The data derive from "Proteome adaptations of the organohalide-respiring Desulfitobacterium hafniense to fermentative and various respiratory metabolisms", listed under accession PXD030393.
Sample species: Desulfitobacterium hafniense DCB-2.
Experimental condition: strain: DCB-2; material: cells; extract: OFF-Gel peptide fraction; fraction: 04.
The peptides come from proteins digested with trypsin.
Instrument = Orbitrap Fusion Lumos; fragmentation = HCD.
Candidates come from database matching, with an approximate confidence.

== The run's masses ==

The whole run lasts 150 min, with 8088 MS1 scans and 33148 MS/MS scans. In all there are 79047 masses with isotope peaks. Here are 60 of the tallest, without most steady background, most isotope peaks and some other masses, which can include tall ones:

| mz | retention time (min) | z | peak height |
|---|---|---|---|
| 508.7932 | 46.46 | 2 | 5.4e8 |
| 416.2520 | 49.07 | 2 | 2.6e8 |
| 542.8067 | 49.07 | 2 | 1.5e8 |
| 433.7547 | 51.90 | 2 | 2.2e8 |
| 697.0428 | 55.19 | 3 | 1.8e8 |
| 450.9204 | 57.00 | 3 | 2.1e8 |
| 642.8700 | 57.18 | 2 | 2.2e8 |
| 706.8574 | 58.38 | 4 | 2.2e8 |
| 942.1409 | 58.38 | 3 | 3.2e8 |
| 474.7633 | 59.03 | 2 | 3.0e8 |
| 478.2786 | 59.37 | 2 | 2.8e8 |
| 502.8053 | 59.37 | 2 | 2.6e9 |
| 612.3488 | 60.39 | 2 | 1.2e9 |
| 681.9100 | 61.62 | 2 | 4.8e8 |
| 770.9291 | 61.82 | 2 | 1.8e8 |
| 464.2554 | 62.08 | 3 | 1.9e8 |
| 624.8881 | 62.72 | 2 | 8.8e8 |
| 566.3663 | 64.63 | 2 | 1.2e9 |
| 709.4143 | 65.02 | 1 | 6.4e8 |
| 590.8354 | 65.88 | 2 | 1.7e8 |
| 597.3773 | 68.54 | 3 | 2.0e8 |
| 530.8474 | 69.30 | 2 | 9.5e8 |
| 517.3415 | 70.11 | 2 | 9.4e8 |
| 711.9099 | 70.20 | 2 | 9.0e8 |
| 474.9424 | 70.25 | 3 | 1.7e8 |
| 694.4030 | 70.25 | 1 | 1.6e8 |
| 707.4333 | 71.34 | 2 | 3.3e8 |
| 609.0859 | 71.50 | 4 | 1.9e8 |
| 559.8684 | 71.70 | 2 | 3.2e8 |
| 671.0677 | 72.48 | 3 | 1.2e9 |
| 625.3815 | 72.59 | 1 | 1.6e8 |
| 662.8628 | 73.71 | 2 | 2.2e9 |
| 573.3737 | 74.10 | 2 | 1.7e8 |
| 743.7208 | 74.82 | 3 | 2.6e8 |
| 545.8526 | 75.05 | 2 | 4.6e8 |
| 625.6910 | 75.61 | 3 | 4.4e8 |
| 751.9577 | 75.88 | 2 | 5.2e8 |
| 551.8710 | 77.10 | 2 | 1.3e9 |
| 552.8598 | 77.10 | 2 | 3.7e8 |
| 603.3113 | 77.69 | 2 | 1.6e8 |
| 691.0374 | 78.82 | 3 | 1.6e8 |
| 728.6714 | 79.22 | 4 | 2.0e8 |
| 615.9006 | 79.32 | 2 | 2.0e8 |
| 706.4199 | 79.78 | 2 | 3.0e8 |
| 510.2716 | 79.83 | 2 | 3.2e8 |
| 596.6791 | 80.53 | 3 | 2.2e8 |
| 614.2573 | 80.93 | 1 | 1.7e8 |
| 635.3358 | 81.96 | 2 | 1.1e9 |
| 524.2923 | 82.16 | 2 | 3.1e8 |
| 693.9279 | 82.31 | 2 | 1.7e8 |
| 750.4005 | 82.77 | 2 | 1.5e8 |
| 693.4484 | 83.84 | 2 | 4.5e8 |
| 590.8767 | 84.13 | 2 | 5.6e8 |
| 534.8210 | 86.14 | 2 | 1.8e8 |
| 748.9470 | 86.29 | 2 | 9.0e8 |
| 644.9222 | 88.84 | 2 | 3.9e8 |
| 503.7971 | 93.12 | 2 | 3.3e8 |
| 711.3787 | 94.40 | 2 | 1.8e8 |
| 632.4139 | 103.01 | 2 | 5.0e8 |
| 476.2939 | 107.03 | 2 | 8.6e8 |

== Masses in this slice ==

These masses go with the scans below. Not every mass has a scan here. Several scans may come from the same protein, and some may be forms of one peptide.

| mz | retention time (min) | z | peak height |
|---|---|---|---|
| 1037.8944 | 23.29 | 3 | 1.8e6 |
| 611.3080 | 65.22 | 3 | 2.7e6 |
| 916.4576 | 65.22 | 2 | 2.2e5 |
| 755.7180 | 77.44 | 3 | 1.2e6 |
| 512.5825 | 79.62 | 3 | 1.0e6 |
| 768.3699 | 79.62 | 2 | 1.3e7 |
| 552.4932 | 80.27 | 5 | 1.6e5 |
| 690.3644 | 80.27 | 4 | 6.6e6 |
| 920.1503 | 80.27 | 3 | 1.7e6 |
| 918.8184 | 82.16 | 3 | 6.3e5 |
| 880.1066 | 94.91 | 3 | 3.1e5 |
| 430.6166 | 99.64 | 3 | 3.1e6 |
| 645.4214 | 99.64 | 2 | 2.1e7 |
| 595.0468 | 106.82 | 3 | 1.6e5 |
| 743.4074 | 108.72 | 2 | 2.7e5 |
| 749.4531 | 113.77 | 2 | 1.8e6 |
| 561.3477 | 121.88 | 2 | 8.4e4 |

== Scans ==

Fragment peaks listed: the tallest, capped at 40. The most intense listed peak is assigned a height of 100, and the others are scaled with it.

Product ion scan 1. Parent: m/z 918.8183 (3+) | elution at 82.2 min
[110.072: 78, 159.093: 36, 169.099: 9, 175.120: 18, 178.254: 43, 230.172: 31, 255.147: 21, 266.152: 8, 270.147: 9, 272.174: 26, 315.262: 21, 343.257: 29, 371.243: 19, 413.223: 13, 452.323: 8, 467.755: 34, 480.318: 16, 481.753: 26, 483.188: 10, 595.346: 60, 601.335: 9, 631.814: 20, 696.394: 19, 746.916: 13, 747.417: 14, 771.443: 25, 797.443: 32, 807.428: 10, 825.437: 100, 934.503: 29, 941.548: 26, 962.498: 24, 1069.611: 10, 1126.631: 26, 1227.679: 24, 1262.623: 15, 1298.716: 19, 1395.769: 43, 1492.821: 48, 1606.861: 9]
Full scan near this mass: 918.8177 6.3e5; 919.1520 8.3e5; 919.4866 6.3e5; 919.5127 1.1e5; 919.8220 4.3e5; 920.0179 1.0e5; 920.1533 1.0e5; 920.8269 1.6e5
Proposed sequence: [TMT6plex]-IHDTEHWNPPATGQGIGLTEVPR 0.99
Ion assignments:
110.072: imm H
159.093: imm W
169.099: internal PA
175.120: y1
230.172: tag ion
255.147: y2-NH3
266.152: internal PPA
270.147: internal PAT
272.174: y2
315.262: a1
343.257: b1
371.243: y3
413.223: b5²⁺
452.323: a2
480.318: b2
481.753: b6²⁺
483.188: internal HDTE
595.346: b3
601.335: y5
631.814: b8²⁺
696.394: b4
746.916: y15²⁺
747.417: y15²⁺ iso1
771.443: y7
797.443: a5
807.428: b5-H2O
825.437: b5
934.503: a6
941.548: y9
962.498: b6
1069.611: y10
1126.631: y11
1227.679: y12
1262.623: b8
1298.716: y13
1395.769: y14
1492.821: y15
1606.861: y16

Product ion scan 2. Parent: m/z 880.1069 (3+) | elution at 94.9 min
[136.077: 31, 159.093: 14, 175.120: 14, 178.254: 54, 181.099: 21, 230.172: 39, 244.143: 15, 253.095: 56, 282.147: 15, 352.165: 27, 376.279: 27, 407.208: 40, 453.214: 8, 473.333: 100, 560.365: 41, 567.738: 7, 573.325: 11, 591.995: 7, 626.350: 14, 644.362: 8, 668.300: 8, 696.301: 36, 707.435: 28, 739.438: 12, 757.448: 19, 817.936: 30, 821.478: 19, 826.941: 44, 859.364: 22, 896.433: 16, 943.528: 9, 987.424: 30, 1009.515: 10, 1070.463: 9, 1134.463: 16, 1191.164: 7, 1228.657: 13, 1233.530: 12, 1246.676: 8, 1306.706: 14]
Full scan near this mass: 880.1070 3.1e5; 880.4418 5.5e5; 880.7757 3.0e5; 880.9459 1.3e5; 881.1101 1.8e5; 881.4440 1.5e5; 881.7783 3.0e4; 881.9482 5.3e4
Proposed sequence: DHVTENYQM[Oxidation]VVPTTWNFSPK[TMT6plex] 0.99
Ion assignments:
136.077: imm Y
159.093: imm W
230.172: tag ion
253.095: b2
352.165: b3
376.279: y1
453.214: b4
473.333: y2
560.365: y3
567.738: b9²⁺
696.301: b6
707.435: y4
817.936: y12-NH3²⁺
821.478: y5
859.364: b7
987.424: b8
1070.463: b9-CH4SO
1134.463: b9
1233.530: b10
1306.706: y9

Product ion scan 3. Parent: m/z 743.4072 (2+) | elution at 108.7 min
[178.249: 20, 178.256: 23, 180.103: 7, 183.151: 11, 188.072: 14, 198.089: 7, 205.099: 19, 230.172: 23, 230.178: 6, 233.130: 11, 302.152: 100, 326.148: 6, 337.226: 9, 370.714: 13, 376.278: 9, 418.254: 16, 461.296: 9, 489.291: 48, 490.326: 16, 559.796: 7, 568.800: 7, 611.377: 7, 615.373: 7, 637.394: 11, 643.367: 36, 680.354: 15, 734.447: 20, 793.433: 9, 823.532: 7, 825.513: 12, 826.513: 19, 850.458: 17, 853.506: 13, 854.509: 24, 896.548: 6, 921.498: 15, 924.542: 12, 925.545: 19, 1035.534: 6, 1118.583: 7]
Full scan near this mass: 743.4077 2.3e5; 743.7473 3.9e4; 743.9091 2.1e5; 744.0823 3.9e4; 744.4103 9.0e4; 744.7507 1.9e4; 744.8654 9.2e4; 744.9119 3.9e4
Proposed sequence: [TMT6plex]-TSAPGPIAPYPW 0.99
Ion assignments:
205.099: y1
230.172: tag ion
302.152: y2
418.254: b2
461.296: a3
489.291: b3
615.373: a5
643.367: b5
825.513: a7
853.506: b7
896.548: a8
924.542: b8

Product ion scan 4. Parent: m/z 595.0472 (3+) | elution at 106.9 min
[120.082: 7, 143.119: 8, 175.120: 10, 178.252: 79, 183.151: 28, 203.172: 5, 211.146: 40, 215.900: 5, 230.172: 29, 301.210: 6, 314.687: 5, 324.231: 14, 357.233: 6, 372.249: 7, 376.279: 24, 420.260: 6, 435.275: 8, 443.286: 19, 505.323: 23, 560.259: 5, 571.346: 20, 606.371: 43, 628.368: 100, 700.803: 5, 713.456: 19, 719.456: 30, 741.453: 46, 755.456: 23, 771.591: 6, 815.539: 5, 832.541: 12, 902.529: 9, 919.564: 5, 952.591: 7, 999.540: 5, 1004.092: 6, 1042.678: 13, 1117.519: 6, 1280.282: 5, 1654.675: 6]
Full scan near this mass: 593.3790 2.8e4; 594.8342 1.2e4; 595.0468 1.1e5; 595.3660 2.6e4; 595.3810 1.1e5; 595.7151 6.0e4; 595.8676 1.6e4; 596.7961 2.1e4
Proposed sequence: [TMT6plex]-AAAQGIPLLLTEK[TMT6plex] 0.99
Ion assignments:
183.151: internal IP-CO
211.146: internal IP
230.172: tag ion
301.210: b1
324.231: internal IPL
372.249: b2
376.279: y1
443.286: b3
505.323: y2
571.346: b4
606.371: y3
628.368: b5
713.456: a6
719.456: y4
741.453: b6
832.541: y5
1042.678: y7

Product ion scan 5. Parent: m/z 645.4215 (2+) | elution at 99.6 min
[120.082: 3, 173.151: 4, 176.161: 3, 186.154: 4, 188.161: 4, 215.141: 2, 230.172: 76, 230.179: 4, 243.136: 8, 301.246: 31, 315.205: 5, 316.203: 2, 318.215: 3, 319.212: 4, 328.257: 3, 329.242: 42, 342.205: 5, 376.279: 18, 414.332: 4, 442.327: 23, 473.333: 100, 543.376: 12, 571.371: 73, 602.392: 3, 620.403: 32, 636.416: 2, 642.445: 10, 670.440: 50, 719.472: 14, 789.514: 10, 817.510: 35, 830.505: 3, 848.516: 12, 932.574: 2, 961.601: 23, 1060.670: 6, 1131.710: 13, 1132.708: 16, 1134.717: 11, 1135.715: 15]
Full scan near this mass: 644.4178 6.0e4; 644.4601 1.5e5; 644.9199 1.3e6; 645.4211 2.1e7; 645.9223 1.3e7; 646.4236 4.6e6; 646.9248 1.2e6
Proposed sequence: [TMT6plex]-VLEVFPK[TMT6plex] 0.99
Ion assignments:
120.082: imm F
215.141: internal LE-CO
230.172: tag ion
243.136: internal LE
301.246: a1
329.242: b1
342.205: internal LEV
376.279: y1
414.332: a2
442.327: b2
473.333: y2
543.376: a3
571.371: b3
602.392: y3-H2O
620.403: y3
636.416: precursor-H2O²⁺
642.445: a4
670.440: b4
719.472: y4
789.514: a5
817.510: b5
830.505: y5-H2O
848.516: y5
961.601: y6

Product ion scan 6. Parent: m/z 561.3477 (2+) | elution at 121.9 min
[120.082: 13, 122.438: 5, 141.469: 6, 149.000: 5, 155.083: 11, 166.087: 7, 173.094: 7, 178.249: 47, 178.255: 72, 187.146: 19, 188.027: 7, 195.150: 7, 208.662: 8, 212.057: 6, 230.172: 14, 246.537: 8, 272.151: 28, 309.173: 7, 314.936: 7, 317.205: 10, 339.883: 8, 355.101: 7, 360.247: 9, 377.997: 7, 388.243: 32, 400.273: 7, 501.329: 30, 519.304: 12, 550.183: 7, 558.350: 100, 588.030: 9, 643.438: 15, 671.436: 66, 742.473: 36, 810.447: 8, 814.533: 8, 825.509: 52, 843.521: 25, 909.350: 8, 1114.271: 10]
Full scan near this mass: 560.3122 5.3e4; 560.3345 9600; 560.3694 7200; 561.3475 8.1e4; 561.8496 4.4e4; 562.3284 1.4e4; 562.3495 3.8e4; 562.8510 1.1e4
Proposed sequence: [TMT6plex]-SAIGLATIF 0.99
Ion assignments:
120.082: imm F
155.083: internal AT-H2O
166.087: y1
173.094: internal AT
230.172: tag ion
317.205: b1
360.247: a2
388.243: b2
501.329: b3
558.350: b4
643.438: a5
671.436: b5
742.473: b6
825.509: b7-H2O
843.521: b7

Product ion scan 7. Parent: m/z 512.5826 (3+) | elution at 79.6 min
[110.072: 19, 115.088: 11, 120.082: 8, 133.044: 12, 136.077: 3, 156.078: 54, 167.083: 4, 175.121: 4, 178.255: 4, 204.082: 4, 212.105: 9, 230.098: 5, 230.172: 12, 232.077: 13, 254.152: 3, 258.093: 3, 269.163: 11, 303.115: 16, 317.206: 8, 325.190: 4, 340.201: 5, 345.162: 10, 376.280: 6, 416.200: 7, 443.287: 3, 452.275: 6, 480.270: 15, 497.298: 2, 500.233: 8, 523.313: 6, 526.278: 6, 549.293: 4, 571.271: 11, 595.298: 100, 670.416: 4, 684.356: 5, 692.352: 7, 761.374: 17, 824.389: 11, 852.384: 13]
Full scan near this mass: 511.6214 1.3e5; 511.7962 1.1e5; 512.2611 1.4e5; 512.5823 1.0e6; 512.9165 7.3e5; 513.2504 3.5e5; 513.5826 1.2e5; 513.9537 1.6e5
Proposed sequence: [TMT6plex]-SYDPC[Carbamidomethyl]LAC[Carbamidomethyl]AIH 0.99
Ion assignments:
110.072: imm H
133.044: imm C(cam)
136.077: imm Y
156.078: y1
204.082: internal AC[Carbamidomethyl]-CO
230.098: internal PC[Carbamidomethyl]-CO
230.172: tag ion
232.077: internal AC[Carbamidomethyl]
258.093: internal PC[Carbamidomethyl]
269.163: y2
303.115: internal AC[Carbamidomethyl]A
317.206: b1
340.201: y3
345.162: internal C[Carbamidomethyl]LA
416.200: internal LAC[Carbamidomethyl]A
452.275: a2
480.270: b2
500.233: y4
571.271: y5
595.298: b3
684.356: y6
692.352: b4
824.389: a5
852.384: b5

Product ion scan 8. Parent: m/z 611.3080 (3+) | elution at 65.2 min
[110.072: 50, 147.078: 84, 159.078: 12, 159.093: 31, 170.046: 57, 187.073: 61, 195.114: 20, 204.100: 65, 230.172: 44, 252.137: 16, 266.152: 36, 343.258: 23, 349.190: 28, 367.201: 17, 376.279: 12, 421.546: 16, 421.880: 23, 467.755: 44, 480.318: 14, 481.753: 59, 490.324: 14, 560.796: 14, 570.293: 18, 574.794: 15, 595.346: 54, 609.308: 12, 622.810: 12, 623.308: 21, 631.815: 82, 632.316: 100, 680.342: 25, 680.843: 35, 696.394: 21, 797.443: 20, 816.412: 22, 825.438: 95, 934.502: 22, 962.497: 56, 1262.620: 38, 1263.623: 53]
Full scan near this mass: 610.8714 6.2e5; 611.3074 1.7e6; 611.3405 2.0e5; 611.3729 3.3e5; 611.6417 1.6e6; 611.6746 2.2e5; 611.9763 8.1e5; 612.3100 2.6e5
Against scan 1, the neutral mass is about 922.53 Da lighter. Recurring here: that scan's b2, b3, b4, b5, b6, b6²⁺, b8 and b8²⁺. Shifted by that mass: scan 1's y10 to 147.078 (y1 here), y11 to 204.100 (y2 here), y15 to 570.293 (y6 here).
Proposed sequence: [TMT6plex]-IHDTEHWNPPATGQ 0.99
Ion assignments:
110.072: imm H
147.078: y1
159.078: internal TG
159.093: imm W
187.073: y2-NH3
195.114: internal PP
204.100: y2
230.172: tag ion
266.152: internal PPA
343.258: b1
367.201: internal PPAT
480.318: b2
481.753: b6²⁺
570.293: y6
574.794: b7²⁺
595.346: b3
622.810: b8-H2O²⁺
623.308: b8-NH3²⁺
631.815: b8²⁺
632.316: b8²⁺ iso1
680.342: b9²⁺
680.843: b9²⁺ iso1
696.394: b4
797.443: a5
825.438: b5
934.502: a6
962.497: b6
1262.620: b8
1263.623: b8 iso1

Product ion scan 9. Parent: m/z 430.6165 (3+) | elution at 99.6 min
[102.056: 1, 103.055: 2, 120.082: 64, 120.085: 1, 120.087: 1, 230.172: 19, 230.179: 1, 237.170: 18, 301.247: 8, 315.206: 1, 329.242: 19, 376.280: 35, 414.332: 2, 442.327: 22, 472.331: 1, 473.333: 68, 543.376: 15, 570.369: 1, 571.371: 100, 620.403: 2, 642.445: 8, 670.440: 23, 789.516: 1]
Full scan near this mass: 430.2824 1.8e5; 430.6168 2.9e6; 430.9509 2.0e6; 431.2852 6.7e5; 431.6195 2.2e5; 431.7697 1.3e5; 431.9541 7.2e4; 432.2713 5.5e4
The same neutral mass as scan 5, in a different charge state and at about the same time. Shared peaks include scan 5's b1, b2, b3, b4, y1, y2 and y3.
Proposed sequence: [TMT6plex]-VLEVFPK[TMT6plex] 0.99
Ion assignments:
102.056: imm E
120.082: imm F
230.172: tag ion
237.170: y2²⁺
301.247: a1
329.242: b1
376.280: y1
414.332: a2
442.327: b2
473.333: y2
543.376: a3
571.371: b3
620.403: y3
642.445: a4
670.440: b4

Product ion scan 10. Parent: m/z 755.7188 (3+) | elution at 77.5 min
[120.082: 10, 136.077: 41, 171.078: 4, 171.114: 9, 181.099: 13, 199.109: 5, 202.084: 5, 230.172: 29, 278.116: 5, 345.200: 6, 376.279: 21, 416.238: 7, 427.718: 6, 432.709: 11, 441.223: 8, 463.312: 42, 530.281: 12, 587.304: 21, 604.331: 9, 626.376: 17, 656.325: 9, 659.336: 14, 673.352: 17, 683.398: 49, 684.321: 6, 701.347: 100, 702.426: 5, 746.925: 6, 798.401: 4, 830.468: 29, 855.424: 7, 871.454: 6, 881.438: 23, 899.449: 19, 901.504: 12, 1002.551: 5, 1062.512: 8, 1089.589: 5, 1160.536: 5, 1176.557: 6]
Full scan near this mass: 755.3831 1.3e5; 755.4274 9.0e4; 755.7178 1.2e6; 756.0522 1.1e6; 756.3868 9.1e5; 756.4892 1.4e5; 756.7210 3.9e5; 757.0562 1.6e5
Proposed sequence: [TMT6plex]-DANGNPTYNSTAFGYSK[TMT6plex] 0.99
Ion assignments:
120.082: imm F
136.077: imm Y
171.114: internal PT-CO
181.099: internal PT-H2O
199.109: internal PT
202.084: internal NS
230.172: tag ion
278.116: internal YN
345.200: b1
376.279: y1
416.238: b2
463.312: y2
530.281: b3
587.304: b4
626.376: y3
673.352: a5
683.398: y4
684.321: b5-NH3
701.347: b5
798.401: b6
830.468: y5
871.454: a7
881.438: b7-H2O
899.449: b7
901.504: y6
1002.551: y7
1062.512: b8
1089.589: y8
1176.557: b9

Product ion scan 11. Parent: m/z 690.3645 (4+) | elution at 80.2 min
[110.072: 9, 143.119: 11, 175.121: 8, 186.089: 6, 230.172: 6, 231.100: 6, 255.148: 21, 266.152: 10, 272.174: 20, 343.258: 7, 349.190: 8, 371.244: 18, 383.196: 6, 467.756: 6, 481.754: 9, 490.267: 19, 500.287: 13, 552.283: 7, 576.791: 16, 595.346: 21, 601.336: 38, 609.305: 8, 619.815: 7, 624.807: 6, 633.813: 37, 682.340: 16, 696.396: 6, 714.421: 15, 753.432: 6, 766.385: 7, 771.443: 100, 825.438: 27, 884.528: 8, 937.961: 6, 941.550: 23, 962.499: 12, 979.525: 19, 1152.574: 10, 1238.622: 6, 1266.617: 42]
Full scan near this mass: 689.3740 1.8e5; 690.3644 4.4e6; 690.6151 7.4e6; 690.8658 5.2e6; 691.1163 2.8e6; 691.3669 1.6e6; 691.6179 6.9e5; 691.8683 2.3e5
Relative to scan 1, this peptide measures about 4.00 Da heavier. Recurring here: scan 1's b6, b6²⁺, y1, y2, y3, y5, y7 and y9. Shifted by that mass, divided by the ion's charge: scan 1's b8 to 1266.617, b8²⁺ to 633.813.
Proposed sequence: [TMT6plex]-IHDTEHW[Trp->Kynurenin]NPPATGQGIGLTEVPR 0.90
Ion assignments:
110.072: imm H
175.121: y1
186.089: internal GQ
230.172: tag ion
231.100: internal TE
255.148: y2-NH3
266.152: internal PPA
272.174: y2
343.258: b1
371.244: y3
481.754: b6²⁺
500.287: y4
552.283: internal PPATGQ
576.791: b7²⁺
595.346: b3
601.336: y5
624.807: b8-H2O²⁺
633.813: b8²⁺
682.340: b9²⁺
696.396: b4
714.421: y6
753.432: y7-H2O
766.385: b11²⁺
771.443: y7
825.438: b5
884.528: y8
937.961: b15²⁺
941.550: y9
962.499: b6
1152.574: b7
1238.622: a8
1266.617: b8

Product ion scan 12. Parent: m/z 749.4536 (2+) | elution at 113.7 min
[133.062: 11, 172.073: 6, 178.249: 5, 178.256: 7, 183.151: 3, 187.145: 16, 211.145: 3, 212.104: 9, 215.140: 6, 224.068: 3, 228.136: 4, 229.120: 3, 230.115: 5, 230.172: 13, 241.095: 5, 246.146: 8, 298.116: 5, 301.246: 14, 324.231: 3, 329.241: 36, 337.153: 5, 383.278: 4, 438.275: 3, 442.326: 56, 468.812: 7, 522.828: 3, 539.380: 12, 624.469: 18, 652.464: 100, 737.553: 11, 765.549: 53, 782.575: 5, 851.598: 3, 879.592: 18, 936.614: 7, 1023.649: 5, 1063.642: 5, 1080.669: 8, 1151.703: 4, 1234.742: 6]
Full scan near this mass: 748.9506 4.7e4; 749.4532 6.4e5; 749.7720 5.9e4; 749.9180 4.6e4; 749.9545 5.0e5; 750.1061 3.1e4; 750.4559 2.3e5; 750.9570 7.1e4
Proposed sequence: [TMT6plex]-VLPLINGSGATLN 0.99
Ion assignments:
133.062: y1
172.073: internal NG
183.151: internal LP-CO
187.145: internal TL-CO
211.145: internal LP
212.104: internal GAT-H2O
215.140: internal TL
228.136: y2-H2O
229.120: y2-NH3
230.115: internal GAT
230.172: tag ion
246.146: y2
301.246: a1
324.231: internal LPL
329.241: b1
438.275: internal PLIN
442.326: b2
539.380: b3
624.469: a4
652.464: b4
737.553: a5
765.549: b5
851.598: a6
879.592: b6
936.614: b7
1023.649: b8
1063.642: b9-NH3
1080.669: b9
1151.703: b10
1234.742: b11-H2O

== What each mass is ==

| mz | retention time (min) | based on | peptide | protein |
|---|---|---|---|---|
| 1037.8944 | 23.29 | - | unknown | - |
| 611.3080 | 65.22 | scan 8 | [TMT6plex]-IHDTEHWNPPATGQ | Hydrogen:quinone oxidoreductase (B8FWF6) |
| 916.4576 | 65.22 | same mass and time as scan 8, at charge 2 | [TMT6plex]-IHDTEHWNPPATGQ | Hydrogen:quinone oxidoreductase (B8FWF6) |
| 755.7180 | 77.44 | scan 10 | [TMT6plex]-DANGNPTYNSTAFGYSK[TMT6plex] | Glycoside hydrolase family 18 (B8FWJ2) |
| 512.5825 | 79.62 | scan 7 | [TMT6plex]-SYDPC[Carbamidomethyl]LAC[Carbamidomethyl]AIH | Hydrogen:quinone oxidoreductase (B8FWF6) |
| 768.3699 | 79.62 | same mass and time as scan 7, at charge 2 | [TMT6plex]-SYDPC[Carbamidomethyl]LAC[Carbamidomethyl]AIH | Hydrogen:quinone oxidoreductase (B8FWF6) |
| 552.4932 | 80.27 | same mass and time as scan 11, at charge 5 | [TMT6plex]-IHDTEHW[Trp->Kynurenin]NPPATGQGIGLTEVPR | Hydrogen:quinone oxidoreductase (B8FWF6) |
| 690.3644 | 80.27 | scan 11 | [TMT6plex]-IHDTEHW[Trp->Kynurenin]NPPATGQGIGLTEVPR | Hydrogen:quinone oxidoreductase (B8FWF6) |
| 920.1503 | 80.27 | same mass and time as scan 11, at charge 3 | [TMT6plex]-IHDTEHW[Trp->Kynurenin]NPPATGQGIGLTEVPR | Hydrogen:quinone oxidoreductase (B8FWF6) |
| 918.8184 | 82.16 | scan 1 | [TMT6plex]-IHDTEHWNPPATGQGIGLTEVPR | Hydrogen:quinone oxidoreductase (B8FWF6) |
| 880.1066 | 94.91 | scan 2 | DHVTENYQM[Oxidation]VVPTTWNFSPK[TMT6plex] | Hydrogen:quinone oxidoreductase (B8FWF6) |
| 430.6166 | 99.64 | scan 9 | [TMT6plex]-VLEVFPK[TMT6plex] | rplX |
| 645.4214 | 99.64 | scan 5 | [TMT6plex]-VLEVFPK[TMT6plex] | rplX |
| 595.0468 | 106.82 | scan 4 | [TMT6plex]-AAAQGIPLLLTEK[TMT6plex] | Glycoside hydrolase family 18 (B8FWJ2) |
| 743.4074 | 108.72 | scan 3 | [TMT6plex]-TSAPGPIAPYPW | Glycoside hydrolase family 18 (B8FWJ2) |
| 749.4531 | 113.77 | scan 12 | [TMT6plex]-VLPLINGSGATLN | Glycoside hydrolase family 18 (B8FWJ2) |
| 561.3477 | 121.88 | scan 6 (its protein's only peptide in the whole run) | [TMT6plex]-SAIGLATIF | Polyprenyl synthetase (B8G2N2) (rests on one peptide) |

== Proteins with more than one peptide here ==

- Scans 1, 2, 7, 8 and 11: 4 peptides of Hydrogen:quinone oxidoreductase (Dhaf_2742, B8FWF6). These scans cover residues 408-430, 441-460 and 493-503 of its 518 residues.
- Scans 3, 4, 10 and 12: 4 peptides of Glycoside hydrolase family 18 (Dhaf_4489, B8FWJ2). These scans cover residues 186-198, 415-427, 538-549 and 584-600 of its 688 residues.